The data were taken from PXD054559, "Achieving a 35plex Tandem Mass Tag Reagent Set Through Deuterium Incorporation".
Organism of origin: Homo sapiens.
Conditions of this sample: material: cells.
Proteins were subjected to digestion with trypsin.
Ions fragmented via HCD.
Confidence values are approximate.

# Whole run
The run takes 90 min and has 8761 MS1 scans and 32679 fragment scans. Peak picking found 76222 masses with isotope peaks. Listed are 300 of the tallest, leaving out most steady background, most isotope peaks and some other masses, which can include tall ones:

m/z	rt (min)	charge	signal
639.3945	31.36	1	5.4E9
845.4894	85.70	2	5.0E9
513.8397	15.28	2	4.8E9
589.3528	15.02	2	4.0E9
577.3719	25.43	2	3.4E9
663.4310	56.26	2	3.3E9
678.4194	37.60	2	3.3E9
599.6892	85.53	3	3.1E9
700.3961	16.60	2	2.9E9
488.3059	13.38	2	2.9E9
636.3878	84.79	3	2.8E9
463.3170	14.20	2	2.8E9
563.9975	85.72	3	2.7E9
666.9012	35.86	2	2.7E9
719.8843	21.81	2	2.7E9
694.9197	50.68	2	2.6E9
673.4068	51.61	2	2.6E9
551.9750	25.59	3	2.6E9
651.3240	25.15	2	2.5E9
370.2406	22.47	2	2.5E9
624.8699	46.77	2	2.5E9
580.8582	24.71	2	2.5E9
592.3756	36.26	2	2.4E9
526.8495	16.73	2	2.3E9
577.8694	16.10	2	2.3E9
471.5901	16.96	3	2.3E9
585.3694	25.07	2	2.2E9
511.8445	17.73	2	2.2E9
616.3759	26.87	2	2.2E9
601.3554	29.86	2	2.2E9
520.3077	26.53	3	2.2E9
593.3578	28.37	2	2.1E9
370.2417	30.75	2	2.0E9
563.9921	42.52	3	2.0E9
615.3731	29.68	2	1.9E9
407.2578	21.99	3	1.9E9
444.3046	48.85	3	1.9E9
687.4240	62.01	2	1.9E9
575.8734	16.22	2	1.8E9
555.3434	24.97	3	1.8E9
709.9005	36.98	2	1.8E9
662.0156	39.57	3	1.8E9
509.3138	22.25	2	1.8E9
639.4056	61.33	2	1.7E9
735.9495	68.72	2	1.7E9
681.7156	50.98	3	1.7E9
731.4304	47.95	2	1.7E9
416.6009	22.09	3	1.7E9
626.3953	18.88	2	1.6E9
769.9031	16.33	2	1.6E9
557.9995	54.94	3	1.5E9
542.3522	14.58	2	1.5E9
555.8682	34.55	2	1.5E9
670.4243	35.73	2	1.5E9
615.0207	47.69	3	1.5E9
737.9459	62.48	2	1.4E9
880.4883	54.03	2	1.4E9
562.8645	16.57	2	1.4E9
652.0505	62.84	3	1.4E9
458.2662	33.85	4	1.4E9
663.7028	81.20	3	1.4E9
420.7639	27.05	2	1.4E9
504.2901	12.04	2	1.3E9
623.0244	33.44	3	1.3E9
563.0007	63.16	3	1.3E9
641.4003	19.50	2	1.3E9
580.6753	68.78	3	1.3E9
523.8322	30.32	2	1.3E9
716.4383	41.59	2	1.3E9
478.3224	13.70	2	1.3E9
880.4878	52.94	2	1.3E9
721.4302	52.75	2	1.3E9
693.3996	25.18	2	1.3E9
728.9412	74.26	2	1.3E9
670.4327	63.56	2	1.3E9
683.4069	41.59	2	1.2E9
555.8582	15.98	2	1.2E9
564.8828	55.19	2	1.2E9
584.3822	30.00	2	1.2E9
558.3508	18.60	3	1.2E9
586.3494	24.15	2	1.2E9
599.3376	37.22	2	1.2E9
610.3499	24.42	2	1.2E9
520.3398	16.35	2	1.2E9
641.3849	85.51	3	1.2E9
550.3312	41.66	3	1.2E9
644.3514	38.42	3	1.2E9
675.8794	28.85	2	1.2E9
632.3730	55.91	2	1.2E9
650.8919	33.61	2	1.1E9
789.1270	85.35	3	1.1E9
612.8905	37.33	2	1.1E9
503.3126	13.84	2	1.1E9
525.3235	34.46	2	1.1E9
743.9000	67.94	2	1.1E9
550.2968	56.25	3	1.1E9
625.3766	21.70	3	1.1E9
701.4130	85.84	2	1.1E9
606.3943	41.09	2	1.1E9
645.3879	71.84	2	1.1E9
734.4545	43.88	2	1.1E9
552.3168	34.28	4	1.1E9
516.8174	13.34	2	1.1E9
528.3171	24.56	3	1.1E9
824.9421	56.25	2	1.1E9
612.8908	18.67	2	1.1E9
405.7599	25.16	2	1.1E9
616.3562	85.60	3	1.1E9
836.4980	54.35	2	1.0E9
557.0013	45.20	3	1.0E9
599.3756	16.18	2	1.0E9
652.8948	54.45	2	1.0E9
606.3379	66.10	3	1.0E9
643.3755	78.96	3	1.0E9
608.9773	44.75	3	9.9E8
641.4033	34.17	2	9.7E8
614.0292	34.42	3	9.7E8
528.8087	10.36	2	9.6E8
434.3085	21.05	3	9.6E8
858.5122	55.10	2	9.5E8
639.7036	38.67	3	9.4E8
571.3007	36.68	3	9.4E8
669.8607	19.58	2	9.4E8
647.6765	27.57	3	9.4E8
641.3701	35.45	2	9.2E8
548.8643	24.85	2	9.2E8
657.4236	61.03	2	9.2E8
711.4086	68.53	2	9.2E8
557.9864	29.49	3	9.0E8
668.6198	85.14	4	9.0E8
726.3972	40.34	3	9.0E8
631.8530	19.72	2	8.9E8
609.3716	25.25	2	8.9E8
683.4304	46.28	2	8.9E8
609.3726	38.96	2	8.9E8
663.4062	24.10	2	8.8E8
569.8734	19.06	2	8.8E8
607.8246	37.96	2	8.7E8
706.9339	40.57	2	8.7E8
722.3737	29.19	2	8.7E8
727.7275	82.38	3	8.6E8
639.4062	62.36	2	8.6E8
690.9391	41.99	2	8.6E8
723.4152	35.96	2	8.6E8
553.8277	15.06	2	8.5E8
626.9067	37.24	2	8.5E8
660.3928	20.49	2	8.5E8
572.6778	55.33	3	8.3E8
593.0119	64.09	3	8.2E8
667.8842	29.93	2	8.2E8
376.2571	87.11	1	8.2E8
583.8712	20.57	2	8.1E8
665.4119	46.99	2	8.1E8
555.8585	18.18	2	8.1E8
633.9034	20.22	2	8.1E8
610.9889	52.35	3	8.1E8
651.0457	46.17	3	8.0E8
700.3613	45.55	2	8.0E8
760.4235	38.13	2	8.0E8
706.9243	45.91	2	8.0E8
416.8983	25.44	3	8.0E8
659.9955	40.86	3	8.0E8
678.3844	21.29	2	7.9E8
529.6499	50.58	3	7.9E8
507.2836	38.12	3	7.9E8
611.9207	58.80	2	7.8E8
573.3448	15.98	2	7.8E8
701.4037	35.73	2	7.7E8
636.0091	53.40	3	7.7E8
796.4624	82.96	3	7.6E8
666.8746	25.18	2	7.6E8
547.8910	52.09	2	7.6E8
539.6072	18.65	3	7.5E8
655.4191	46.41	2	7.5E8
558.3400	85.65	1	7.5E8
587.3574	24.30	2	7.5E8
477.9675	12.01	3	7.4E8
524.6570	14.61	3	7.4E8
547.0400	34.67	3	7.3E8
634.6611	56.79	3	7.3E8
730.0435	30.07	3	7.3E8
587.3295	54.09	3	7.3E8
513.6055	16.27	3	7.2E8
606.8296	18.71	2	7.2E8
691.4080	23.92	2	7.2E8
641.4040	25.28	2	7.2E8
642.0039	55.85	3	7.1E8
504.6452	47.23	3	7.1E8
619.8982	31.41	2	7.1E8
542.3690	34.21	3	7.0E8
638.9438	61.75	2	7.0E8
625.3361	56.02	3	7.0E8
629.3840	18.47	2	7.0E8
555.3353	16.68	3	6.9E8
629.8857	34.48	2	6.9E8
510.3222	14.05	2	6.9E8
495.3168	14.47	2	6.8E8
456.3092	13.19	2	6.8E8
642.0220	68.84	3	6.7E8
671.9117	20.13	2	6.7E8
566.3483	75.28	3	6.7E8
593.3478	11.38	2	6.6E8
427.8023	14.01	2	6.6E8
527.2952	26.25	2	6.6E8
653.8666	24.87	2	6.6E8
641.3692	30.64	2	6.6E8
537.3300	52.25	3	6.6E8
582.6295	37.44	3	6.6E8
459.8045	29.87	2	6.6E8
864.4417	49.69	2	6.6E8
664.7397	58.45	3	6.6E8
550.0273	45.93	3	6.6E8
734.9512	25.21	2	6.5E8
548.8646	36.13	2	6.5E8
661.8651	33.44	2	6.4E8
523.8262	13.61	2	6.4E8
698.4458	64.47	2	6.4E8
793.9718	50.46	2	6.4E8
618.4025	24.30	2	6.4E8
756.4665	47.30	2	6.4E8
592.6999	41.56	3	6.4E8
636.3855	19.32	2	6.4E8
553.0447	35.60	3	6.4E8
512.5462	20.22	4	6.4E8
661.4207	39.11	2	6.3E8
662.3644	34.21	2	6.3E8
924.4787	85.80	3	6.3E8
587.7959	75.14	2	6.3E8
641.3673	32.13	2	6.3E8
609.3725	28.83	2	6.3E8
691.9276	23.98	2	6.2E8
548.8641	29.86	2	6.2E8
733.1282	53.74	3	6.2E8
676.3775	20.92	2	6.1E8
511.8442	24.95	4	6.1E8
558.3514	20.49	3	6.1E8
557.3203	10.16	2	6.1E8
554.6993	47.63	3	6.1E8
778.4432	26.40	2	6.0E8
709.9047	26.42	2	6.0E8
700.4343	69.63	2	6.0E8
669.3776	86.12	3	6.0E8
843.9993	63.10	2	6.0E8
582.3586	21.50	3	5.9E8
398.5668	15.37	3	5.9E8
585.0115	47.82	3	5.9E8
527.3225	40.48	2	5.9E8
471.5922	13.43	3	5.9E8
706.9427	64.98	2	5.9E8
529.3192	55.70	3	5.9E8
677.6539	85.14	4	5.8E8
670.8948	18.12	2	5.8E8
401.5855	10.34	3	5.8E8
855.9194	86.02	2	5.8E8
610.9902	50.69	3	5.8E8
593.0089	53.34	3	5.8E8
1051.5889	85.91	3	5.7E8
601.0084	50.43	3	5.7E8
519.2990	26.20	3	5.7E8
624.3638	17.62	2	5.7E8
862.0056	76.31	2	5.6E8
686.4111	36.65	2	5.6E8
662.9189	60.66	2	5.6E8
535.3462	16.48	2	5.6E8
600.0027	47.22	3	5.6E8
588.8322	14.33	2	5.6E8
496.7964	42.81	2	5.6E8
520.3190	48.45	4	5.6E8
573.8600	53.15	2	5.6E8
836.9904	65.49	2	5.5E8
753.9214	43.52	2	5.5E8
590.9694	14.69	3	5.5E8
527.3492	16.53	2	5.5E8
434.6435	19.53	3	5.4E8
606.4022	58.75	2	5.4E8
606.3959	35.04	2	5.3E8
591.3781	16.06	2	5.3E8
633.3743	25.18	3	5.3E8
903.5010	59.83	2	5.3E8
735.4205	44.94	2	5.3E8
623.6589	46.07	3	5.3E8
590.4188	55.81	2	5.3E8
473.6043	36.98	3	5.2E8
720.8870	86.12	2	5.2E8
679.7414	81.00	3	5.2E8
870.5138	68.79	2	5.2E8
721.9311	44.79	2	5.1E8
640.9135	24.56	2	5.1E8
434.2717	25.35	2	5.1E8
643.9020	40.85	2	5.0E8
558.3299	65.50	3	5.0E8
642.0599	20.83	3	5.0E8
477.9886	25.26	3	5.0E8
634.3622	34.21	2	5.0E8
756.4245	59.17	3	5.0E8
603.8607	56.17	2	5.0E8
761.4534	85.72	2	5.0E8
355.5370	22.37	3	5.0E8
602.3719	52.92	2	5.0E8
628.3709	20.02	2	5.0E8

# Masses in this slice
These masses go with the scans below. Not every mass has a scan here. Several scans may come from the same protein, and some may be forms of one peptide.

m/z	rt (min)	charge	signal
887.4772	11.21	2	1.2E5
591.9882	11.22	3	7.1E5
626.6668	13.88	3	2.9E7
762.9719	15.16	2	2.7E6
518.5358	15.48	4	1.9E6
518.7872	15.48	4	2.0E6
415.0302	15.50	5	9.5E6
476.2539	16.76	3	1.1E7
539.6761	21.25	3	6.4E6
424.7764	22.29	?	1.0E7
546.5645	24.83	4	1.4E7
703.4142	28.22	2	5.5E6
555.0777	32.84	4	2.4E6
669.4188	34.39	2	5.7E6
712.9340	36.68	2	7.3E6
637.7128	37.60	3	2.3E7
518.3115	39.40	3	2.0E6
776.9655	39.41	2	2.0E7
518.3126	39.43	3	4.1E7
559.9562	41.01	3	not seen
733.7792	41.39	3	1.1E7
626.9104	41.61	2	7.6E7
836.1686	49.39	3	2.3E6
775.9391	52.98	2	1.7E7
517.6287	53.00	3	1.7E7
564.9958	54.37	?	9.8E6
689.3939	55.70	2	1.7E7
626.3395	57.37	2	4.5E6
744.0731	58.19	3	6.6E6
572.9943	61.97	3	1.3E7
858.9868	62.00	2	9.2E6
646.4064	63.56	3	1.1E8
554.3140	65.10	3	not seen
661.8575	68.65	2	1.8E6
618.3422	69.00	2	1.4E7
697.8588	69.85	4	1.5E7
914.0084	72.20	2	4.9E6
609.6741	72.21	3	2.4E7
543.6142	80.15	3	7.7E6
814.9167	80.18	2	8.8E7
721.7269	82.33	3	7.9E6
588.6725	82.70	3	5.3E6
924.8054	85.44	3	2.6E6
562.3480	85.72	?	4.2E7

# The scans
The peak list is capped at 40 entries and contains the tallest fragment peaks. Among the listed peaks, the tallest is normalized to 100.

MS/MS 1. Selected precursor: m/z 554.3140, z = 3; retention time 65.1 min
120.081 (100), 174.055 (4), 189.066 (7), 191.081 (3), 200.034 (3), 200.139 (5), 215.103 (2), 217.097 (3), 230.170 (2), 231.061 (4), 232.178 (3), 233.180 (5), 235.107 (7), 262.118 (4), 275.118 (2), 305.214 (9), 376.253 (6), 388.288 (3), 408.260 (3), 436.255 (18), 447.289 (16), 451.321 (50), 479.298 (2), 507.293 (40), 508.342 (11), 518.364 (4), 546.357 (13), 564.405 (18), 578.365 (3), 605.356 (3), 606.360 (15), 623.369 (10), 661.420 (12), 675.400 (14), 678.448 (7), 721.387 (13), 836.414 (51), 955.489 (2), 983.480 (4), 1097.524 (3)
Interpreted peaks: 120.081 immonium F, 836.414 b5+, 451.321 y1+, 507.293 b2+, 436.255 b1+, 564.405 y2+, 606.360 b3+, 721.387 b4+, 661.420 y3-NH3+, 305.214 tag ion, 678.448 y3+, 983.480 b6+, 231.061 DD internal, 262.118 FN internal, 578.365 a3+, 408.260 a1+, 1097.524 b7+, 215.103 VD internal, 479.298 a2+, 955.489 a6+
Putative peptide: [+304.2071]-MAVDDFNLK[+304.2071]
Confidence in the match: secure, 99%
Source protein: Keratin, type I cytoskeletal 23 (KRT23, Q9C075) (or a close relative), a common contaminant

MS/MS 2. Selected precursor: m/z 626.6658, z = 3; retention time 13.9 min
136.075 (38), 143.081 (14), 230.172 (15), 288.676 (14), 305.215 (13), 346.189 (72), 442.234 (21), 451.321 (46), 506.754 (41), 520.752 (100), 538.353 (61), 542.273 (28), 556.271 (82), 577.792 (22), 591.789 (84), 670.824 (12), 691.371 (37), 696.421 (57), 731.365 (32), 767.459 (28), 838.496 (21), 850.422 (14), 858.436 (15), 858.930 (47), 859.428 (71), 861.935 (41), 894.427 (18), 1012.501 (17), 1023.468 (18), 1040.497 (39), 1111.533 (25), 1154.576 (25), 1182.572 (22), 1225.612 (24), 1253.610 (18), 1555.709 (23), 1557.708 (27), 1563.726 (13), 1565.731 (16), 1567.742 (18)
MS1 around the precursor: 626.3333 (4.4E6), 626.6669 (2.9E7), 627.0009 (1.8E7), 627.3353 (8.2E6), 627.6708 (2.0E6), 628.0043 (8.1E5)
Interpreted peaks: 520.752 b6++, 591.789 b8++, 556.271 b7++, 346.189 b3++, 538.353 y2+, 696.421 y4+, 451.321 y1+, 1040.497 b6+, 136.075 immonium Y, 691.371 b3+, 731.365 b4-NH3+, 767.459 y5+, 1154.576 a8+, 1111.533 b7+, 1225.612 a9+, 1182.572 b8+, 838.496 y6+, 1023.468 b6-NH3+, 894.427 b5-NH3+, 1253.610 b9+, 1012.501 a6+, 288.676 b2++, 143.081 AA internal, 305.215 tag ion, 670.824 b10++
Putative peptide: [+304.2071]-RDDGYEAAASSK[+304.2071]
Confidence in the match: secure, 99%
Source protein: U4/U6.U5 tri-snRNP-associated protein 1 (SART1, O43290)

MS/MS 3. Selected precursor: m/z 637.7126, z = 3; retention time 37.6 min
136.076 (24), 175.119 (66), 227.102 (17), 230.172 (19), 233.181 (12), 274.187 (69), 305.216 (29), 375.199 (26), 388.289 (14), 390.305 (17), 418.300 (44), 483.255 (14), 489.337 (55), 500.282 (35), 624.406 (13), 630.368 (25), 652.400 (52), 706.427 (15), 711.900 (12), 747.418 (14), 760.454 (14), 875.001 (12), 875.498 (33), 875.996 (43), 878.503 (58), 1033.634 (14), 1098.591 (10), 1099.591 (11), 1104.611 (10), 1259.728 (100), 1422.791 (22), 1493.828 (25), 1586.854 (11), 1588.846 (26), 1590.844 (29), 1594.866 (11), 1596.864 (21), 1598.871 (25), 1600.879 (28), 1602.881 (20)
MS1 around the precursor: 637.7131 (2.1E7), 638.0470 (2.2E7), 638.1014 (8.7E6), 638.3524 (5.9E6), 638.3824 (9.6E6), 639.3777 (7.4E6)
Interpreted peaks: 1259.728 y8+, 274.187 y2+, 175.119 y1+, 489.337 b2+, 652.400 b3+, 418.300 b1+, 500.282 y4+, 305.216 tag ion, 630.368 y8++, 1493.828 y10+, 136.076 immonium Y, 1422.791 y9+, 227.102 PE internal, 390.305 a1+, 706.427 b7++, 483.255 y4-NH3+, 760.454 PETK[+304.2071] internal, 1033.634 y6+, 747.418 y10++, 624.406 a3+, 711.900 y9++
Putative peptide: [+304.2071]-LAYPETK[+304.2071]PEVR
Confidence in the match: secure, 99%
Source protein: Ubiquitin-protein ligase E3C (UBE3C, Q15386)

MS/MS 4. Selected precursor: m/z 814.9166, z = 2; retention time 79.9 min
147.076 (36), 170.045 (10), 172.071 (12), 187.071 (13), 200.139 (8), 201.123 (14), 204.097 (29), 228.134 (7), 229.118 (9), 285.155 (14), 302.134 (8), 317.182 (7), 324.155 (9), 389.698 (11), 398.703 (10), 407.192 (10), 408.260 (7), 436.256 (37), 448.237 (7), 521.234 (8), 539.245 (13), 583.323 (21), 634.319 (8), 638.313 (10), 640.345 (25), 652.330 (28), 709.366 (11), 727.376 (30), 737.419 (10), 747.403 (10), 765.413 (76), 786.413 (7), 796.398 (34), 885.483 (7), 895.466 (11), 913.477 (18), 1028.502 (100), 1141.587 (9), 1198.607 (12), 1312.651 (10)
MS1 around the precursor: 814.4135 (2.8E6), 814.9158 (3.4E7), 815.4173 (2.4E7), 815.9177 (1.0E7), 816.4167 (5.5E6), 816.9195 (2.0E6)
Interpreted peaks: 1028.502 b7+, 436.256 b1+, 147.076 y1+, 796.398 b5-H2O+, 727.376 b4+, 204.097 y2+, 640.345 b3+, 583.323 b2+, 913.477 b6+, 285.155 LGN internal, 201.123 DL-CO internal, 187.071 y2-NH3+, 172.071 GN internal, 1198.607 b9+, 895.466 b6-H2O+, 709.366 b4-H2O+, 1312.651 b10+, 229.118 DL internal, 1141.587 b8+, 200.139 NL-CO internal, 302.134 SVD internal, 228.134 NL internal, 885.483 a6+, 408.260 a1+, 317.182 y3+
Putative peptide: [+304.2071]-MFGSSVDLGNLGQ
Confidence in the match: secure, 99%
Source protein: cAMP-dependent protein kinase type II-alpha regulatory subunit (PRKAR2A, P13861)

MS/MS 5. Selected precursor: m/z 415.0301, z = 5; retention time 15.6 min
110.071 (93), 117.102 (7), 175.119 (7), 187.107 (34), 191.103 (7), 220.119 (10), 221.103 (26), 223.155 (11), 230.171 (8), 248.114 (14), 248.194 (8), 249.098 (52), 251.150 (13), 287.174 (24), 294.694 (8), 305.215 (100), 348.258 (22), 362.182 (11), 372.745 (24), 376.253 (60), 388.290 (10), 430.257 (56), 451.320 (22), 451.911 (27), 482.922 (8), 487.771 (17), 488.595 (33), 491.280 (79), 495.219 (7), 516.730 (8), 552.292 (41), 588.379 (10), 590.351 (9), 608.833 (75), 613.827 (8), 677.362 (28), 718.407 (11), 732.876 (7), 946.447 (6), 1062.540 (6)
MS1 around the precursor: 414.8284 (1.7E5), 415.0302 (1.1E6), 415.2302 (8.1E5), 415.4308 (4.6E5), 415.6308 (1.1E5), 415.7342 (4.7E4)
Interpreted peaks: 305.215 tag ion, 110.071 immonium H, 491.280 b2+, 608.833 y7++, 376.253 b1+, 430.257 y4++, 552.292 y6++, 677.362 y8++, 451.911 y8+++, 287.174 y4+++, 372.745 y3++, 348.258 a1+, 451.320 y1+, 487.771 y5++, 251.150 HL internal, 223.155 HL-CO internal, 718.407 b4+, 588.379 y2+, 590.351 b3+, 294.694 y2++, 732.876 y9-NH3++, 495.219 HLED internal
Putative peptide: [+304.2071]-ADVQHLEDDRHK[+304.2071]
Confidence in the match: secure, 99%
Source protein: Centrosomal protein of 55 kDa (CEP55, Q53EZ4)

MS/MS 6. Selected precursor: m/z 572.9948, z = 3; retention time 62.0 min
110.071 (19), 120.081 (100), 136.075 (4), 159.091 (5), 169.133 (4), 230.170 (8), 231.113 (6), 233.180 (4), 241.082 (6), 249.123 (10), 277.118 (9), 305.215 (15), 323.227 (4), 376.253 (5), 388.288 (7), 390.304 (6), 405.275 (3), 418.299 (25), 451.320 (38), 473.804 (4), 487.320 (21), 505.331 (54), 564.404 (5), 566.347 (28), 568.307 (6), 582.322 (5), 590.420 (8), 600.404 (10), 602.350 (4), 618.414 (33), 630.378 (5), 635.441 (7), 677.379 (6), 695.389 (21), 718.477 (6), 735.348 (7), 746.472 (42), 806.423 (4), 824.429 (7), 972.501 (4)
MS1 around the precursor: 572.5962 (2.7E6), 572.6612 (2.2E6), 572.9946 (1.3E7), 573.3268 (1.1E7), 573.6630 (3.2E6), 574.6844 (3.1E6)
Interpreted peaks: 120.081 immonium F, 505.331 b2+, 746.472 b4+, 451.320 y1+, 618.414 b3+, 566.347 y2+, 418.299 b1+, 695.389 y3+, 487.320 b2-H2O+, 305.215 tag ion, 249.123 FE-CO internal, 600.404 b3-H2O+, 277.118 FE internal, 590.420 a3+, 824.429 y4+, 677.379 y3-H2O+, 718.477 a4+, 390.304 a1+, 806.423 y4-H2O+
Putative peptide: [+304.2071]-LSLQFEEDK[+304.2071]
Confidence in the match: secure, 99%
Source protein: Kinesin-like protein KIF15 (KIF15, Q9NS87)

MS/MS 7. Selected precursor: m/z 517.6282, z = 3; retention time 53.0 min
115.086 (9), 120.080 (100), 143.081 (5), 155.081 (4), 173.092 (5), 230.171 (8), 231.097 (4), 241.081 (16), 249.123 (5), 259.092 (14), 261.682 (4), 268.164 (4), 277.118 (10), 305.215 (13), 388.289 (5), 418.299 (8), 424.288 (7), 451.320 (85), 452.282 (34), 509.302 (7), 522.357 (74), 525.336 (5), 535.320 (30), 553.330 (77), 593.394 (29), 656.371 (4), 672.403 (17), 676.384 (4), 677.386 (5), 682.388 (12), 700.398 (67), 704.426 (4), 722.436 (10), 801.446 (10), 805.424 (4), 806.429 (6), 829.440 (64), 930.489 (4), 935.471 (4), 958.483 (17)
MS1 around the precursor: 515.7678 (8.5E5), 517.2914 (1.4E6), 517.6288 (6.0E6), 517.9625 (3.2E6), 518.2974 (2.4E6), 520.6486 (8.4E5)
Interpreted peaks: 120.080 immonium F, 451.320 y1+, 553.330 b2+, 522.357 y2+, 700.398 b3+, 829.440 b4+, 452.282 b1+, 535.320 b2-H2O+, 593.394 y3+, 958.483 b5+, 672.403 a3+, 241.081 EE-H2O internal, 259.092 EE internal, 305.215 tag ion, 682.388 b3-H2O+, 722.436 y4+, 801.446 a4+, 277.118 FE internal, 115.086 AA-CO internal, 424.288 a1+, 525.336 a2+, 249.123 TF internal, 143.081 AA internal, 704.426 y4-H2O+, 930.489 a5+, 261.682 y2++, 231.097 EE-CO internal
Putative peptide: [+304.2071]-FTFEEAAK[+304.2071]
Confidence in the match: secure, 99%
Source protein: Versican core protein (VCAN, P13611)

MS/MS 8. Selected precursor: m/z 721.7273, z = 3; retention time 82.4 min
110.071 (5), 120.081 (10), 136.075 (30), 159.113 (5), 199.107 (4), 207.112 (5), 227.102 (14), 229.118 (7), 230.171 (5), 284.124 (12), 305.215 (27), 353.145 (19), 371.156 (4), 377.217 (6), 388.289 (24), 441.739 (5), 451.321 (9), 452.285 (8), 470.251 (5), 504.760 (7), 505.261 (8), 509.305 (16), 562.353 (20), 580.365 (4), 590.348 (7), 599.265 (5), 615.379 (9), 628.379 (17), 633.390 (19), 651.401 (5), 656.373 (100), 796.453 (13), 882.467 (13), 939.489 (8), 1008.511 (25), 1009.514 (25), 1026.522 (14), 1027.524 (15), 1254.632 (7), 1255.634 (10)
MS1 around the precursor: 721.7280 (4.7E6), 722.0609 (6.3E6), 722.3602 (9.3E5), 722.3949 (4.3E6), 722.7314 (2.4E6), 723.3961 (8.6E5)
Interpreted peaks: no assignments
Putative peptide: unassigned

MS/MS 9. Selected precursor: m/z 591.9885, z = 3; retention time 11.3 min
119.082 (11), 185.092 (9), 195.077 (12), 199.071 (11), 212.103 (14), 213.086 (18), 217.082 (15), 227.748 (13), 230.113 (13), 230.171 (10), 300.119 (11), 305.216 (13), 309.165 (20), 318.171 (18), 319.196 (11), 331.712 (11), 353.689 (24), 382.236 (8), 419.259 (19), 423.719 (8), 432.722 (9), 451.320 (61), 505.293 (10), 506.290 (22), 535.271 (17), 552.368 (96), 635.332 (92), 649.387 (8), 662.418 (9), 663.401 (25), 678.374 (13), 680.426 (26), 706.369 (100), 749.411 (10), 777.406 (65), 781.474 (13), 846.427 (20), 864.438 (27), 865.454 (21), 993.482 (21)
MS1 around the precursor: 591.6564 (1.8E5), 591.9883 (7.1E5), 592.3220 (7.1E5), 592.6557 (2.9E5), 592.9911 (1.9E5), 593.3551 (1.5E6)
Interpreted peaks: 706.369 b4+, 552.368 y2+, 635.332 b3+, 777.406 b5+, 451.320 y1+, 864.438 b6+, 680.426 y3+, 663.401 y3-NH3+, 506.290 b2+, 993.482 b7+, 846.427 b6-H2O+, 419.259 b1+, 217.082 SE internal, 212.103 TQ-H2O internal, 678.374 a4+, 781.474 y4+, 230.113 TQ internal, 305.216 tag ion, 331.712 y3-H2O++, 199.071 SE-H2O internal, 749.411 a5+, 662.418 y3-H2O+, 382.236 y4-H2O++
Putative peptide: [+304.2071]-NSEAASETQTK[+304.2071]
Confidence in the match: secure, 99%
Source protein: Sperm-associated antigen 1 (SPAG1, Q07617)

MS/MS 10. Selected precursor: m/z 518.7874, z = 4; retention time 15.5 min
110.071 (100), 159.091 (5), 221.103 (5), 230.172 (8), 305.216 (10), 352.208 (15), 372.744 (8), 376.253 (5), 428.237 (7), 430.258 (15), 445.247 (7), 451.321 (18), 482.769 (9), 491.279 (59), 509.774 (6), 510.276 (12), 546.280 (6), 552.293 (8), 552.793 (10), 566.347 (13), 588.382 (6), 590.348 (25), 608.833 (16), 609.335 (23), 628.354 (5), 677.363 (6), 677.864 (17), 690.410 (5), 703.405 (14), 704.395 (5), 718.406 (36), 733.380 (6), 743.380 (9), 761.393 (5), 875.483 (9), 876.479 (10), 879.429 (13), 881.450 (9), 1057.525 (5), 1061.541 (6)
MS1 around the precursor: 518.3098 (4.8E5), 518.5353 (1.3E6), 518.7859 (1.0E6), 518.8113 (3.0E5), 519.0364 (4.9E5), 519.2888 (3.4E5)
Interpreted peaks: 110.071 immonium H, 491.279 b2+, 718.406 b4+, 590.348 b3+, 609.335 y7++ iso1, 451.321 y1+, 677.864 y8++ iso1, 608.833 y7++, 430.258 y4++, 552.793 y6++ iso1, 305.216 tag ion, 552.293 y6++, 372.744 y3++, 428.237 b5++, 588.382 y2+, 677.363 y8++, 733.380 b10-H2O++, 376.253 b1+, 690.410 a4+
Putative peptide: [+304.2071]-ADVQHLEDDRHK[+304.2071] with an M+1 precursor
Confidence in the match: secure, 99%
Source protein: Centrosomal protein of 55 kDa (CEP55, Q53EZ4)

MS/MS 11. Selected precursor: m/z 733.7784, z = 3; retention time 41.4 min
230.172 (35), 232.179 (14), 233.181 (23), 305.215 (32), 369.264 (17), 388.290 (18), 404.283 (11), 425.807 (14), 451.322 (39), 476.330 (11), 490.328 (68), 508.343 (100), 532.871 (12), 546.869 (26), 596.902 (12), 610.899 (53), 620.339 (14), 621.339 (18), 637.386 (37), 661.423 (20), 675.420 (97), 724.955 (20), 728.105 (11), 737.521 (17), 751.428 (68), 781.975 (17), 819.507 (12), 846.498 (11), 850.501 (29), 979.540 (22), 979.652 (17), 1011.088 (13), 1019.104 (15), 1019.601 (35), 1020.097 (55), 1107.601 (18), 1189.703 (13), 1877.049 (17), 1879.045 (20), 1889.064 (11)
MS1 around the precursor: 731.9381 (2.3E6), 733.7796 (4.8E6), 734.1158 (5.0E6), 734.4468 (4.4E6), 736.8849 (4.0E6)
Interpreted peaks: 508.343 y2+, 675.420 b6++, 751.428 y4+, 490.328 b3++, 610.899 b5++, 451.322 y1+, 637.386 y3+, 305.215 tag ion, 850.501 y5+, 546.869 b4++, 979.540 y6+, 724.955 b7++, 1107.601 y7+, 737.521 b1+, 781.975 b8++, 979.652 b3+, 369.264 b1++, 425.807 b2++, 846.498 b9++, 728.105 parent-NH3+++
Putative peptide: [+304.2071]-K[+304.2071]IEIQEVNEGK[+304.2071]
Confidence in the match: secure, 99%
Source protein: Sperm-associated antigen 1 (SPAG1, Q07617)

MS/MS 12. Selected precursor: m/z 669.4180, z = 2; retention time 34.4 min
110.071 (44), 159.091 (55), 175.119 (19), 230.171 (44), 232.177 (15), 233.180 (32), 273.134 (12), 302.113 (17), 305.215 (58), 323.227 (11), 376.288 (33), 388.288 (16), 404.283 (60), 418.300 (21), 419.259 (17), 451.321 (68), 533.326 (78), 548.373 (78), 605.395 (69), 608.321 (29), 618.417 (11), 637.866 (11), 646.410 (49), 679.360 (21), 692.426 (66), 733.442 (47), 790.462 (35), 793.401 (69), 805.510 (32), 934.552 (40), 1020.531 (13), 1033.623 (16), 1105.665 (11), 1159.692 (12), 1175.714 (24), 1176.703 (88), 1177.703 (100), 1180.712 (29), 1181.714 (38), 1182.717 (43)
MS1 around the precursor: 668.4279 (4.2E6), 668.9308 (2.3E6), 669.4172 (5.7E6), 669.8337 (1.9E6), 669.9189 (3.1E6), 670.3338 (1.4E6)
Interpreted peaks: 548.373 y2+, 533.326 b2+, 605.395 y3+, 451.321 y1+, 692.426 y4+, 404.283 b1+, 305.215 tag ion, 646.410 b3+, 733.442 b4+, 934.552 y6+, 790.462 b5+, 376.288 a1+, 805.510 y5+, 618.417 a3+
Putative peptide: [+304.2071]-VELSGPK[+304.2071]
Confidence in the match: secure, 99%
Source protein: Septin-9 (SEPTIN9, Q9UHD8)

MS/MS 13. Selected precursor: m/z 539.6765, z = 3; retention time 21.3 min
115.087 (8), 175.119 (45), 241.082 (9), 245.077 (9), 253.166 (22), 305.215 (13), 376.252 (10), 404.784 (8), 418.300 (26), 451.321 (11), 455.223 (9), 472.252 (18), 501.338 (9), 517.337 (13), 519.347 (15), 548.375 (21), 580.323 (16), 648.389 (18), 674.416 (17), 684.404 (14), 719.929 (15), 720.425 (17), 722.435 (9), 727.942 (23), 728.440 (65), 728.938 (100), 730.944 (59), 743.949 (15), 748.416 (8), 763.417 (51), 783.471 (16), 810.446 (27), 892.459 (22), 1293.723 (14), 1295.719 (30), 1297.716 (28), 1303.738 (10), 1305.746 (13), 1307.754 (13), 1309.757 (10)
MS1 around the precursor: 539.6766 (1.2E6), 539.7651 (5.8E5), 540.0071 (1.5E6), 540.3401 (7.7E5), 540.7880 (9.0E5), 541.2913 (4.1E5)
Interpreted peaks: 548.375 y2+, 305.215 tag ion, 451.321 y1+, 376.252 b1+, 722.435 y4+, 404.784 b2++
Putative peptide: [+304.2071]-AK[+304.2071]SSSPK[+304.2071]
Confidence in the match: favoured, 80%

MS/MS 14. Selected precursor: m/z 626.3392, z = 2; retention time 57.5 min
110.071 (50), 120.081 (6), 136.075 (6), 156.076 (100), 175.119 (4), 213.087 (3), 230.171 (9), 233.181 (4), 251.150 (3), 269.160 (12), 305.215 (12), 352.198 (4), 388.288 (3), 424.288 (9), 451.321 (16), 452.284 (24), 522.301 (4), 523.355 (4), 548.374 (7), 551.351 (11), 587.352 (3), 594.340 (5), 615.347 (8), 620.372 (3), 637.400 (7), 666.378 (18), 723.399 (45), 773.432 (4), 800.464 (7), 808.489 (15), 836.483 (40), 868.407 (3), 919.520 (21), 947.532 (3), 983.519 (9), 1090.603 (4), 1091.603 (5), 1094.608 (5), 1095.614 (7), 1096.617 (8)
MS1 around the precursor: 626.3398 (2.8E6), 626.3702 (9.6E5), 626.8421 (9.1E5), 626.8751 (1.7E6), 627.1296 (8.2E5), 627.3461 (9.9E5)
Interpreted peaks: 156.076 y1+, 110.071 immonium H, 723.399 b4+, 836.483 b5+, 452.284 b1+, 919.520 b6-CH4SO+, 666.378 b3+, 808.489 a5+, 305.215 tag ion, 269.160 y2+, 551.351 b2+, 983.519 b6+, 424.288 a1+, 120.081 immonium F, 594.340 parent-CH4SO++, 352.198 y3-CH4SO+, 522.301 y5-CH4SO+, 523.355 a2+, 251.150 y2-H2O+
Putative peptide: [+304.2071]-FVDGLM[+15.9949]IH
Confidence in the match: secure, 99%
Source protein: Small ribosomal subunit protein uS3 (RPS3, P23396)

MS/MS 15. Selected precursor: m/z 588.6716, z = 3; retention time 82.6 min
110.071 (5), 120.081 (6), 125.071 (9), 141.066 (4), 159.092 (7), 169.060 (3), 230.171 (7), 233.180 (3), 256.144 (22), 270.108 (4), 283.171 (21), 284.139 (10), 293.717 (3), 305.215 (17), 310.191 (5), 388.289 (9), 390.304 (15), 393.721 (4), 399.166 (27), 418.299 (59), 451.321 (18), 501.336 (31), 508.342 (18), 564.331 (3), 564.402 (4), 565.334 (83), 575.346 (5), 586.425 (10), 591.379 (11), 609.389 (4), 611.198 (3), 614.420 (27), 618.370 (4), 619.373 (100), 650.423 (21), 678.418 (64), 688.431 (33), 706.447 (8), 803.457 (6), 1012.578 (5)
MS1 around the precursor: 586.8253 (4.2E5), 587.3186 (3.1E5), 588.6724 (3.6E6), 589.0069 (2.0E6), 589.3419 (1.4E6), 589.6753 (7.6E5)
Interpreted peaks: no assignments
Putative peptide: no peptide assigned

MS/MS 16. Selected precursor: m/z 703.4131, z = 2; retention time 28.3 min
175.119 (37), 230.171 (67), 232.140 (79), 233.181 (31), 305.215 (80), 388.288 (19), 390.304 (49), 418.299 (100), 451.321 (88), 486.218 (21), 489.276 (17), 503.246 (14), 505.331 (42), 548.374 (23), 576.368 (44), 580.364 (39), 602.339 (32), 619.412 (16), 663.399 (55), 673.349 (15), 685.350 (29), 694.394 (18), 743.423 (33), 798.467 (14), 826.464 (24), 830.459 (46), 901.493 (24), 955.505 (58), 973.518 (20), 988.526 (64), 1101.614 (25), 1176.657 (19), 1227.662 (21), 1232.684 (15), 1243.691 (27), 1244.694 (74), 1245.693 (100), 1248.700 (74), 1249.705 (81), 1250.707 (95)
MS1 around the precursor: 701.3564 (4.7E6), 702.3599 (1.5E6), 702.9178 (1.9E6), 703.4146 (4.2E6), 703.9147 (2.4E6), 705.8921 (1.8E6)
Interpreted peaks: 418.299 b1+, 451.321 y1+, 305.215 tag ion, 988.526 y6+, 955.505 b6+, 663.399 b4+, 390.304 a1+, 830.459 y4+, 576.368 b3+, 505.331 b2+, 580.364 y2+, 743.423 y3+, 901.493 y5+, 826.464 b5+, 548.374 a3+, 798.467 a5+
Putative peptide: [+304.2071]-LSASYEK[+304.2071]
Confidence in the match: secure, 99%
Source protein: F-box/WD repeat-containing protein 1A (BTRC, Q9Y297)

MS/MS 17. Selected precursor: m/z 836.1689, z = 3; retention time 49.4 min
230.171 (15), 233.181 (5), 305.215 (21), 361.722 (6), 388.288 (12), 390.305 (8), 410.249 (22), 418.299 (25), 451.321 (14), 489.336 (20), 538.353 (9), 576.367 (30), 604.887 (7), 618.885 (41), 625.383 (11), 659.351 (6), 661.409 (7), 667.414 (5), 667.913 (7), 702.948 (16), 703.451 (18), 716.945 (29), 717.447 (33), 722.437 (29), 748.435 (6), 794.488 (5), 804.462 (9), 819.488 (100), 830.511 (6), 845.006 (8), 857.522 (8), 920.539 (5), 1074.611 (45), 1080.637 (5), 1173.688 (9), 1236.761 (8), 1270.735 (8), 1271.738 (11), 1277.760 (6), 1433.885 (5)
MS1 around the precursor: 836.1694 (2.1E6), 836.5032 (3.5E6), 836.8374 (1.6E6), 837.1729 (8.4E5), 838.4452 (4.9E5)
Interpreted peaks: 819.488 y5+, 1074.611 y8+, 618.885 b6++, 717.447 b8++ iso1, 576.367 b3+, 716.945 b8++, 722.437 y4+, 418.299 b1+, 410.249 y5++, 305.215 tag ion, 489.336 b2+, 451.321 y1+, 625.383 y3+, 1271.738 y10+ iso1, 538.353 y2+, 1173.688 y9+, 804.462 b5+, 390.305 a1+, 1236.761 b6+, 1270.735 y10+, 857.522 PMK[+304.2071]PV internal, 667.913 b7++ iso1, 361.722 y4++, 748.435 SPMK[+304.2071] internal, 667.414 b7++, 920.539 y6+
Putative peptide: [+304.2071]-LASPMK[+304.2071]PVPGTPPSSK[+304.2071]
Confidence in the match: secure, 99%
Source protein: Mediator of RNA polymerase II transcription subunit 1 (MED1, Q15648)

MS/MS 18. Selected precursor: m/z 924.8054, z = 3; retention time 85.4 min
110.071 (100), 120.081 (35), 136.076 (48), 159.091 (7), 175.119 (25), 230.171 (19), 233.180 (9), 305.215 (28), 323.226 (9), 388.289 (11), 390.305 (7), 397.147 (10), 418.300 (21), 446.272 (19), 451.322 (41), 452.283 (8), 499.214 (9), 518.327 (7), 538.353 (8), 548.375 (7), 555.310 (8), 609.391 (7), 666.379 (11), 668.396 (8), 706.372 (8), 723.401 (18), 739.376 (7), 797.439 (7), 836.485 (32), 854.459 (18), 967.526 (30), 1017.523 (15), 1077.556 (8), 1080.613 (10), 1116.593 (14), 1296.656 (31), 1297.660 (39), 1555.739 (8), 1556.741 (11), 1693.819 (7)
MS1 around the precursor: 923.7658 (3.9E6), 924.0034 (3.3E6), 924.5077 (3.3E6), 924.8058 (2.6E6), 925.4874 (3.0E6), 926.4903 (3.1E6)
Against scan 14, the neutral mass is about 1520.73 Da heavier. Shared peaks include scan 14's b1+, b3+, b4+ and b5+.
Interpreted peaks: 110.071 immonium H, 136.076 immonium Y, 1297.660 y11+ iso1, 120.081 immonium F, 836.485 b5+, 1296.656 y11+, 967.526 b6+, 305.215 tag ion, 175.119 y1+, 446.272 y4+, 723.401 b4+, 1556.741 y14+ iso1, 666.379 b3+, 1080.613 b7+, 397.147 HSGD internal, 452.283 b1+, 1555.739 y14+
Putative peptide: [+304.2071]-FVDGLMIHSGDPVNYYVDTAVR
Confidence in the match: probable, 90%
Source protein: Small ribosomal subunit protein uS3 (RPS3, P23396)

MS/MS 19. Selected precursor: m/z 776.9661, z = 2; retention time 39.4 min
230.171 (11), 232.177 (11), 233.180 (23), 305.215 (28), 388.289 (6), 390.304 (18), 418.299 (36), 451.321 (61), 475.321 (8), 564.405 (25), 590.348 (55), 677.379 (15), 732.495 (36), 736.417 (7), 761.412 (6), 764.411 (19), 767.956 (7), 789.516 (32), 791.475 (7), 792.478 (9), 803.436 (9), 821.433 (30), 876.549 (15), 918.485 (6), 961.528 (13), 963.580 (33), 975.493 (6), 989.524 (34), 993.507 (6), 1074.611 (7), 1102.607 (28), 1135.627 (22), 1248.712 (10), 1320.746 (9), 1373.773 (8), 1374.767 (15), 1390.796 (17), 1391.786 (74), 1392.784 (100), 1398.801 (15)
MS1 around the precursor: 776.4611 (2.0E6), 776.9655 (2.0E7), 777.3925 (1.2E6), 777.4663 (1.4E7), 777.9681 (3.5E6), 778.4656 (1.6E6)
Interpreted peaks: 451.321 y1+, 590.348 b3+, 732.495 y4+, 418.299 b1+, 989.524 b8+, 963.580 y7+, 789.516 y5+, 821.433 b6+, 305.215 tag ion, 1102.607 b9+, 564.405 y2+, 1135.627 y9+, 764.411 b5+, 390.304 a1+, 677.379 b4+, 876.549 y6+, 961.528 a8+, 475.321 b2+, 1074.611 a9+, 767.956 parent-H2O++, 736.417 a5+, 918.485 b7+
Putative peptide: [+304.2071]-LGDSSGPALK[+304.2071]
Confidence in the match: secure, 99%
Source protein: Septin-9 (SEPTIN9, Q9UHD8)

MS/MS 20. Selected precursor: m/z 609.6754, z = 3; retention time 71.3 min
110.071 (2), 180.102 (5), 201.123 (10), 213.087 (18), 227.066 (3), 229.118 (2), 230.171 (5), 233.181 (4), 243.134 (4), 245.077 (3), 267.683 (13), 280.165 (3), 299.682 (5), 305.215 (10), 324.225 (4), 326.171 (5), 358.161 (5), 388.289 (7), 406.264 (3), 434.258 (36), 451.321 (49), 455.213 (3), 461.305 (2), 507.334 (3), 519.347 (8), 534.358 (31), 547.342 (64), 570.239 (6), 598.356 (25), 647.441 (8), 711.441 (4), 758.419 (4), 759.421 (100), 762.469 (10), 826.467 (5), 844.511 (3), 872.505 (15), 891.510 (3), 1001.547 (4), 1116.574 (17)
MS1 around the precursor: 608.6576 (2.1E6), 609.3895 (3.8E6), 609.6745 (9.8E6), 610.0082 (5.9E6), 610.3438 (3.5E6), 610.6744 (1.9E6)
Interpreted peaks: 759.421 b4+, 547.342 b2+, 451.321 y1+, 434.258 b1+, 534.358 y2-CH4SO+, 598.356 y2+, 213.087 PD internal, 1116.574 b7+, 872.505 b5+, 267.683 y2-CH4SO++, 201.123 DL-CO internal, 762.469 y4-CH4SO+, 305.215 tag ion, 647.441 y3-CH4SO+, 519.347 a2+, 570.239 PDLED internal, 826.467 y4+, 358.161 DLE internal, 299.682 y2++, 326.171 LPD internal, 711.441 y3+, 243.134 LE internal, 1001.547 b6+, 245.077 ED internal, 227.066 ED-H2O internal, 406.264 a1+, 891.510 y5-CH4SO+, 844.511 a5+, 455.213 PDLE internal, 229.118 DL internal
Putative peptide: [+304.2071]-ELPDLEDLM[+15.9949]K[+304.2071]
Confidence in the match: secure, 99%
Source protein: Glyoxalase domain-containing protein 4 (GLOD4, Q9HC38)

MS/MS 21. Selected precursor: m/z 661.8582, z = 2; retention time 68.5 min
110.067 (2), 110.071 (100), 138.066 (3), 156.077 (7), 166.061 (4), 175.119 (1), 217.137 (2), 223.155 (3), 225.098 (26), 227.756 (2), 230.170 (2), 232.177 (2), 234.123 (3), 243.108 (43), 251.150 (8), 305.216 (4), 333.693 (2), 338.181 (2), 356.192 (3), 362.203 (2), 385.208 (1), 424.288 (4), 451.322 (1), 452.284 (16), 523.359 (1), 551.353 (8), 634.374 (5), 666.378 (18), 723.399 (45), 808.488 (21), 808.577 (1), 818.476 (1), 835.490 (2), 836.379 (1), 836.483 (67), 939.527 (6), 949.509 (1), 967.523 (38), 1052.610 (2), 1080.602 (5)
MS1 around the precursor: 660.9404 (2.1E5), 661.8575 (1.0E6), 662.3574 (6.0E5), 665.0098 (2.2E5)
Compared with scan 18, this peptide measures about 1449.69 Da lighter. The peaks in common include scan 18's b1+, b3+, b4+, b5+, b6+ and b7+.
Interpreted peaks: 110.071 immonium H, 836.483 b5+, 723.399 b4+, 243.108 y2+, 967.523 b6+, 225.098 y2-H2O+, 808.488 a5+, 666.378 b3+, 452.284 b1+, 551.353 b2+, 251.150 IH internal, 939.527 a6+, 1080.602 b7+, 424.288 a1+, 305.216 tag ion, 356.192 y3+, 223.155 IH-CO internal, 1052.610 a7+, 338.181 y3-H2O+, 949.509 b6-H2O+, 385.208 VDGL internal, 523.359 a2+, 818.476 b5-H2O+
Putative peptide: [+304.2071]-FVDGLMIHS
Confidence in the match: secure, 99%
Source protein: Small ribosomal subunit protein uS3 (RPS3, P23396)

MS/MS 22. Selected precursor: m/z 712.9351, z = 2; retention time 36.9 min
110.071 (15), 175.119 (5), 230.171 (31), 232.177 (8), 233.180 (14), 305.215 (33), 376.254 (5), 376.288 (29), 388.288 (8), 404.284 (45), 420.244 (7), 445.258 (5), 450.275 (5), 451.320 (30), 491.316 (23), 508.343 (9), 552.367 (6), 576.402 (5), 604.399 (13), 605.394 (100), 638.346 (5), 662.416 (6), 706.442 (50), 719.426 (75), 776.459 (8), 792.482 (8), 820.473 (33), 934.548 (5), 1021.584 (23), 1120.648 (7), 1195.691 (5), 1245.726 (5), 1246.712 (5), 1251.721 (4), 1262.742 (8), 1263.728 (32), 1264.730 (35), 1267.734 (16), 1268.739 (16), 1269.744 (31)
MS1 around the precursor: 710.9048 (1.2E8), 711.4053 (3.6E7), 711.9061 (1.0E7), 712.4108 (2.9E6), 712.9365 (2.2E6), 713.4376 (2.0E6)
Interpreted peaks: 605.394 y3+, 719.426 b4+, 706.442 y4+, 404.284 b1+, 305.215 tag ion, 820.473 b5+, 451.320 y1+, 376.288 a1+, 1021.584 y7+, 491.316 b2+, 604.399 b3+, 508.343 y2+, 792.482 a5+, 576.402 a3+, 934.548 y6+
Putative peptide: [+304.2071]-VSLDTPGK[+304.2071]
Confidence in the match: secure, 99%
Source protein: Glyoxalase domain-containing protein 4 (GLOD4, Q9HC38)

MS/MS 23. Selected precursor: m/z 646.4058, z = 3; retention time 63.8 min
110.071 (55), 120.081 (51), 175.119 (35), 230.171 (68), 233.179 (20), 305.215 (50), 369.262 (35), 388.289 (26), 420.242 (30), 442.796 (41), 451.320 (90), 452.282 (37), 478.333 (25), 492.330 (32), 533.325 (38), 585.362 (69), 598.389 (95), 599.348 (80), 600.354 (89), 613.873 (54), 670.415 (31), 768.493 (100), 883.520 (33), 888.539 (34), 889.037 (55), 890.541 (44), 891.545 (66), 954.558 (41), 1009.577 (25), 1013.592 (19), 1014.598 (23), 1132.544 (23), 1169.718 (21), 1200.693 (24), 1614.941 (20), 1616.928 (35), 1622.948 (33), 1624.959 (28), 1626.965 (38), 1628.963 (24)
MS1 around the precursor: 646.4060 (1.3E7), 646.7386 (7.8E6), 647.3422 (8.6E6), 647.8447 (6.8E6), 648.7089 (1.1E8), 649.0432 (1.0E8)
Interpreted peaks: 768.493 y4+, 598.389 y2+, 451.320 y1+, 585.362 b5++, 613.873 b6++, 120.081 immonium F, 305.215 tag ion, 442.796 b2++, 954.558 y6+, 369.262 b1++, 883.520 y5+, 492.330 b3++, 670.415 b7++, 1200.693 y8+, 1169.718 b5+
Putative peptide: [+304.2071]-K[+304.2071]FVADGIFK[+304.2071]
Confidence in the match: secure, 99%
Source protein: Small ribosomal subunit protein uS3 (RPS3, P23396)

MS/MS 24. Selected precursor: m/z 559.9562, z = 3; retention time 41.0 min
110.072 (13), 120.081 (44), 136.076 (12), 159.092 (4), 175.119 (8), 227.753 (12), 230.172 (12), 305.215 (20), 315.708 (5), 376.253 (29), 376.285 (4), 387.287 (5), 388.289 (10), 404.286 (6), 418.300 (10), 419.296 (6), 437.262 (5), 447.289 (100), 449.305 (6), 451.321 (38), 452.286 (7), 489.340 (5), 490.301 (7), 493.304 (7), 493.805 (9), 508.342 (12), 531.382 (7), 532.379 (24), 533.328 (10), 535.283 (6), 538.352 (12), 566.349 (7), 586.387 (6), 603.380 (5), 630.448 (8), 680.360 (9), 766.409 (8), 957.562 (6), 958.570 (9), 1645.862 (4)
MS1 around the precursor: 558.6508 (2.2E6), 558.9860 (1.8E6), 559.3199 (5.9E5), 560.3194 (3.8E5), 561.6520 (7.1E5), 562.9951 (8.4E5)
Interpreted peaks: no assignments
Putative peptide: not identified

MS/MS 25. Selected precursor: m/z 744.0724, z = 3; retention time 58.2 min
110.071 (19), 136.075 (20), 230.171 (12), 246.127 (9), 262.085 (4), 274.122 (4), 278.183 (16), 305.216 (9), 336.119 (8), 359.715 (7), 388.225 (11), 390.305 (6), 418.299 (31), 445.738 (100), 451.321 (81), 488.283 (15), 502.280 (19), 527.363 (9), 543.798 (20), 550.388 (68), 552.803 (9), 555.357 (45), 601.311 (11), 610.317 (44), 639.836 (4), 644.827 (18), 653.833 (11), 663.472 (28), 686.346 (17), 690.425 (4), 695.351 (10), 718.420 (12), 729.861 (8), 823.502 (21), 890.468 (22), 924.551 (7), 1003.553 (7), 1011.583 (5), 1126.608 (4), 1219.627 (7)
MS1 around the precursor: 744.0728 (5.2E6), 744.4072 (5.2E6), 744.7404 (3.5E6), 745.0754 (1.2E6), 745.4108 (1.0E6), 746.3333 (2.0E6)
Interpreted peaks: 445.738 b5++, 451.321 y1+, 550.388 y2+, 555.357 b2+, 610.317 b8++, 418.299 b1+, 663.472 y3+, 890.468 b5+, 823.502 y4+, 136.075 immonium Y, 543.798 b7-H2O++, 110.071 immonium H, 502.280 b6++, 644.827 b9-H2O++, 278.183 b2++, 718.420 b3+, 388.225 b4++, 653.833 b9++, 601.311 b8-H2O++, 695.351 b10-H2O++, 246.127 C[+57.0215]L-CO internal, 305.216 tag ion, 527.363 a2+, 552.803 b7++, 336.119 YGD internal, 1003.553 b6+, 924.551 y5+, 359.715 b3++, 1219.627 b8+, 390.305 a1+, 1011.583 y6+, 262.085 TC[+57.0215] internal, 690.425 a3+, 274.122 C[+57.0215]L internal, 1126.608 y7+
Putative peptide: [+304.2071]-LHYGDLTDSTC[+57.0215]LVK[+304.2071]
Confidence in the match: secure, 99%
Source protein: GDP-mannose 4,6 dehydratase (GMDS, O60547)

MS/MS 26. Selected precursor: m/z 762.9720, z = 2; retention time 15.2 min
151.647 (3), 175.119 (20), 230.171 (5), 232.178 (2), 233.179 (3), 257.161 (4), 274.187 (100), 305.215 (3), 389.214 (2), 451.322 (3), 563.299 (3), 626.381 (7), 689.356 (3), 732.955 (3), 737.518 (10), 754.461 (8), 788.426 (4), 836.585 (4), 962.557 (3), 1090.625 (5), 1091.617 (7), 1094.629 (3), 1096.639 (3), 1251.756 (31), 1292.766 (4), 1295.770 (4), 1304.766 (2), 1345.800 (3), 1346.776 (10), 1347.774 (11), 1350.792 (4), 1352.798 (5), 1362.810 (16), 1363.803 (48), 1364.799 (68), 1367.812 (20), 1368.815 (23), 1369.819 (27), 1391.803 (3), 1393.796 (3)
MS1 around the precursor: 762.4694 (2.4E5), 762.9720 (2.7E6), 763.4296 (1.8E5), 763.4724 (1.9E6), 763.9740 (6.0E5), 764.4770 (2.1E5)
Interpreted peaks: 274.187 y2+, 1251.756 b6+, 175.119 y1+, 737.518 b1+, 754.461 parent-NH3++, 626.381 b6++, 788.426 y7+, 836.585 b2+, 257.161 y2-NH3+, 689.356 y6+, 305.215 tag ion, 389.214 y3+
Putative peptide: [+304.2071]-K[+304.2071]VTAQDVR
Confidence in the match: secure, 99%
Source protein: Moesin (MSN, P26038)

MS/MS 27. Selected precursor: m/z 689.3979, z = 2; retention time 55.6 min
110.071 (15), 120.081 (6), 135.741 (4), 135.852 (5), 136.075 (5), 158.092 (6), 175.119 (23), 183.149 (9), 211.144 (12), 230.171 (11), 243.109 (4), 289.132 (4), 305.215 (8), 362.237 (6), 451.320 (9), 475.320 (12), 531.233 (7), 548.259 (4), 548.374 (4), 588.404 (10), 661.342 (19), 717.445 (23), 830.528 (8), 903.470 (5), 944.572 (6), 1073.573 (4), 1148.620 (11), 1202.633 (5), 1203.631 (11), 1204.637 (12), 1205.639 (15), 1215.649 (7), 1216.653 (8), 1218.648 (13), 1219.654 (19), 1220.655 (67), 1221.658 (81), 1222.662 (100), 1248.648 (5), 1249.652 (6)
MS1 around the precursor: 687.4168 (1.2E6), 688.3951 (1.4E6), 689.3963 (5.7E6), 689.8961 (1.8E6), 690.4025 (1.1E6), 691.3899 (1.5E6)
Interpreted peaks: 717.445 b4+, 175.119 y1+, 661.342 y5+, 475.320 b2+, 588.404 b3+, 830.528 b5+, 305.215 tag ion, 531.233 y4-NH3+, 362.237 b1+, 158.092 y1-NH3+, 944.572 b6+, 903.470 y7+, 548.259 y4+, 289.132 y2-NH3+
Putative peptide: [+304.2071]-GLLELNQMR
Confidence in the match: secure, 99%
Source protein: Trans-3-hydroxy-L-proline dehydratase (L3HYPDH, Q96EM0)

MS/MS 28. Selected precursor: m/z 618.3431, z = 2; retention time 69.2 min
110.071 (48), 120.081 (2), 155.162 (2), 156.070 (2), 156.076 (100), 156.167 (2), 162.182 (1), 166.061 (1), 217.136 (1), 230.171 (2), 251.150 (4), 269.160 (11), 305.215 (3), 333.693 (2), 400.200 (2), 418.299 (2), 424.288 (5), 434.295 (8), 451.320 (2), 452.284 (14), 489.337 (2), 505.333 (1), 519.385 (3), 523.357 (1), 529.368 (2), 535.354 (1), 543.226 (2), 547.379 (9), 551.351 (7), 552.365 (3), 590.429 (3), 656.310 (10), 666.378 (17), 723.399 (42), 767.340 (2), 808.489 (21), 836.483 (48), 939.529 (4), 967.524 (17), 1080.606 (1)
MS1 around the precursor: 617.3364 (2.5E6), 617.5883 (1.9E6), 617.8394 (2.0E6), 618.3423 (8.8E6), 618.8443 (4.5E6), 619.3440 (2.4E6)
Compared with scan 14, the neutral mass is about 15.99 Da lighter. Shared peaks include that scan's b1+, b2+, b3+, b4+, b5+, y1+ and y2+. Moved by the same mass: scan 14's b6+ to 967.524.
Interpreted peaks: 156.076 y1+, 836.483 b5+, 110.071 immonium H, 723.399 b4+, 808.489 a5+, 967.524 b6+, 666.378 b3+, 452.284 b1+, 269.160 y2+, 551.351 b2+, 424.288 a1+, 939.529 a6+, 251.150 y2-H2O+, 305.215 tag ion, 120.081 immonium F, 400.200 y3+, 1080.606 b7+, 523.357 a2+
Putative peptide: [+304.2071]-FVDGLMIH
Confidence in the match: secure, 99%
Source protein: Small ribosomal subunit protein uS3 (RPS3, P23396)

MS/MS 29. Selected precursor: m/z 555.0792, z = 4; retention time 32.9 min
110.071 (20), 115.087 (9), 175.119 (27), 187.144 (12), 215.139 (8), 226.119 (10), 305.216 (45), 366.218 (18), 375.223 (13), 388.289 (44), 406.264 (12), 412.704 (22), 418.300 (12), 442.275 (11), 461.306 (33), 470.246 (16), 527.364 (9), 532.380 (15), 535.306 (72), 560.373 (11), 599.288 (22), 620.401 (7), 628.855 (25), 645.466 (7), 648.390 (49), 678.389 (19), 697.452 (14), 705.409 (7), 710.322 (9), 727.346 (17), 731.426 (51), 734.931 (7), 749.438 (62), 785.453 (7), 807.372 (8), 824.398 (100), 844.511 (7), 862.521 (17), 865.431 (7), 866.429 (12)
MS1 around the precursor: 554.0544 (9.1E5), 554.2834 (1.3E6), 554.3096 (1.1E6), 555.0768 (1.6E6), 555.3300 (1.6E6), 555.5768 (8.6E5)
Interpreted peaks: 824.398 y7+, 535.306 b2+, 749.438 b4+, 731.426 b4-H2O+, 648.390 b3+, 305.216 tag ion, 175.119 y1+, 628.855 y8++, 412.704 y7++, 599.288 y5+, 110.071 immonium H, 678.389 y9++, 727.346 y6+, 862.521 b5+, 470.246 y4+, 532.380 VK[+304.2071] internal, 697.452 b7++, 406.264 b1+, 187.144 IT-CO internal, 226.119 PQ internal, 710.322 y6-NH3+, 215.139 IT internal, 807.372 y7-NH3+, 785.453 y11++, 734.931 y10++, 844.511 b5-H2O+, 645.466 IVK[+304.2071] internal
Putative peptide: [+304.2071]-TEITIVK[+304.2071]PQESAHR
Confidence in the match: secure, 99%
Source protein: Septin-9 (SEPTIN9, Q9UHD8)

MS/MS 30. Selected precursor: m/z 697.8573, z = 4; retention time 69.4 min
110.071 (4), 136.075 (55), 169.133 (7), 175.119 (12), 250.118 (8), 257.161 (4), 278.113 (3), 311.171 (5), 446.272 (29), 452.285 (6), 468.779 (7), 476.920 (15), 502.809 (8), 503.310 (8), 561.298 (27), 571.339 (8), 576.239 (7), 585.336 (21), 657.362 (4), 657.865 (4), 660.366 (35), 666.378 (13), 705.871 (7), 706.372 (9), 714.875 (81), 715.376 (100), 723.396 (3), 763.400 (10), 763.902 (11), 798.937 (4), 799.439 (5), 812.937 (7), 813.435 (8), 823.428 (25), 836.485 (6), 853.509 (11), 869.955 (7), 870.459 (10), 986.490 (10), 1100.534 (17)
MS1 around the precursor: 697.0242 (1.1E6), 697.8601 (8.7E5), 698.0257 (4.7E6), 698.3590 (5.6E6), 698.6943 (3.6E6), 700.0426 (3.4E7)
Relative to scan 18, this peptide measures about 16.01 Da heavier. Recurring here: that scan's b1+, b3+, b4+, b5+, y1+ and y4+.
Interpreted peaks: 136.075 immonium Y, 660.366 y6+, 446.272 y4+, 561.298 y5+, 823.428 y7+, 1100.534 y9+, 666.378 b3+, 175.119 y1+, 986.490 y8+, 452.285 b1+, 836.485 b5+, 311.171 PVN internal, 110.071 immonium H, 257.161 y2-NH3+, 723.396 b4+
Putative peptide: [+304.2071]-FVDGLM[+15.9949]IHSGDPVNYYVDTAVR
Confidence in the match: secure, 99%
Source protein: Small ribosomal subunit protein uS3 (RPS3, P23396)

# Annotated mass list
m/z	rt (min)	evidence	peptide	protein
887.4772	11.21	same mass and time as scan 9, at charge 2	[+304.2071]-NSEAASETQTK[+304.2071]	SPAG1
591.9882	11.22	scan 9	[+304.2071]-NSEAASETQTK[+304.2071]	SPAG1
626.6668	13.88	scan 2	[+304.2071]-RDDGYEAAASSK[+304.2071]	SART1
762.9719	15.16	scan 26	[+304.2071]-K[+304.2071]VTAQDVR	MSN
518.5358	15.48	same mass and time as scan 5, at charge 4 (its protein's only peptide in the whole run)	[+304.2071]-ADVQHLEDDRHK[+304.2071]	CEP55 (rests on one peptide)
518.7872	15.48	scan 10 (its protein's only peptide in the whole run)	[+304.2071]-ADVQHLEDDRHK[+304.2071] with an M+1 precursor	CEP55 (rests on one peptide)
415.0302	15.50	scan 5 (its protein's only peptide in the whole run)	[+304.2071]-ADVQHLEDDRHK[+304.2071]	CEP55 (rests on one peptide)
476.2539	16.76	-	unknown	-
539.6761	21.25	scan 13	[+304.2071]-AK[+304.2071]SSSPK[+304.2071] (uncertain)	-
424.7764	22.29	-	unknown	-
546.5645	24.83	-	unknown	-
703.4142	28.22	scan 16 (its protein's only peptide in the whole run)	[+304.2071]-LSASYEK[+304.2071]	BTRC (rests on one peptide)
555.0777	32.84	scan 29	[+304.2071]-TEITIVK[+304.2071]PQESAHR	SEPTIN9
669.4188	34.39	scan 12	[+304.2071]-VELSGPK[+304.2071]	SEPTIN9
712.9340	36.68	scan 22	[+304.2071]-VSLDTPGK[+304.2071]	GLOD4
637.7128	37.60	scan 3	[+304.2071]-LAYPETK[+304.2071]PEVR	UBE3C
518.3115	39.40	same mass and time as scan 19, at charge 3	[+304.2071]-LGDSSGPALK[+304.2071]	SEPTIN9
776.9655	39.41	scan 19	[+304.2071]-LGDSSGPALK[+304.2071]	SEPTIN9
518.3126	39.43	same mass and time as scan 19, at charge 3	[+304.2071]-LGDSSGPALK[+304.2071]	SEPTIN9
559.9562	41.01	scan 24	unknown	-
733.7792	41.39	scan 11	[+304.2071]-K[+304.2071]IEIQEVNEGK[+304.2071]	SPAG1
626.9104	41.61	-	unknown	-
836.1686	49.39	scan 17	[+304.2071]-LASPMK[+304.2071]PVPGTPPSSK[+304.2071]	MED1
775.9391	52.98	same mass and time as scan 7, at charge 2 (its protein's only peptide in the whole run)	[+304.2071]-FTFEEAAK[+304.2071]	VCAN (rests on one peptide)
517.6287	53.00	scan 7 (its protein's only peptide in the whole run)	[+304.2071]-FTFEEAAK[+304.2071]	VCAN (rests on one peptide)
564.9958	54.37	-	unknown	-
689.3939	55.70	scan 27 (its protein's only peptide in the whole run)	[+304.2071]-GLLELNQMR	L3HYPDH (rests on one peptide)
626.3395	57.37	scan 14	[+304.2071]-FVDGLM[+15.9949]IH	RPS3
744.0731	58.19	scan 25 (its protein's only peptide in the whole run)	[+304.2071]-LHYGDLTDSTC[+57.0215]LVK[+304.2071]	GMDS (rests on one peptide)
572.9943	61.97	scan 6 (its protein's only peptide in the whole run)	[+304.2071]-LSLQFEEDK[+304.2071]	KIF15 (rests on one peptide)
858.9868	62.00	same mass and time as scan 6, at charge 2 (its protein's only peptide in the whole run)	[+304.2071]-LSLQFEEDK[+304.2071]	KIF15 (rests on one peptide)
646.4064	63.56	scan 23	[+304.2071]-K[+304.2071]FVADGIFK[+304.2071]	RPS3
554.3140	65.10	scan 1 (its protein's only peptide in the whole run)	[+304.2071]-MAVDDFNLK[+304.2071]	KRT23 (or a close relative), a contaminant (rests on one peptide)
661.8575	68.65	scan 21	[+304.2071]-FVDGLMIHS	RPS3
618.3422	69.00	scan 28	[+304.2071]-FVDGLMIH	RPS3
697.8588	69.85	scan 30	[+304.2071]-FVDGLM[+15.9949]IHSGDPVNYYVDTAVR	RPS3
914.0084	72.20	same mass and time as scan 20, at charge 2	[+304.2071]-ELPDLEDLM[+15.9949]K[+304.2071]	GLOD4
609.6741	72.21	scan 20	[+304.2071]-ELPDLEDLM[+15.9949]K[+304.2071]	GLOD4
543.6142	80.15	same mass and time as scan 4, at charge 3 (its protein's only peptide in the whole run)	[+304.2071]-MFGSSVDLGNLGQ	PRKAR2A (rests on one peptide)
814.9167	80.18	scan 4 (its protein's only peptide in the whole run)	[+304.2071]-MFGSSVDLGNLGQ	PRKAR2A (rests on one peptide)
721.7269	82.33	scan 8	unknown	-
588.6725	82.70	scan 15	unknown	-
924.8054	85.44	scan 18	[+304.2071]-FVDGLMIHSGDPVNYYVDTAVR	RPS3
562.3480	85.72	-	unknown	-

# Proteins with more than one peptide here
- Scans 9 and 11: 2 peptides of Sperm-associated antigen 1 (SPAG1, Q07617). These scans cover residues 325-335 and 755-765 of its 926 residues.
- Scans 12, 19 and 29: 3 peptides of Septin-9 (SEPTIN9, Q9UHD8). These scans cover residues 19-28, 93-99 and 150-163 of its 586 residues.
- Scans 14, 18, 21, 23, 28 and 30: 4 peptides of Small ribosomal subunit protein uS3 (RPS3, P23396). These scans cover residues 10-18 and 152-173 of its 243 residues.
- Scans 20 and 22: 2 peptides of Glyoxalase domain-containing protein 4 (GLOD4, Q9HC38). These scans cover residues 225-234 and 245-252 of its 313 residues.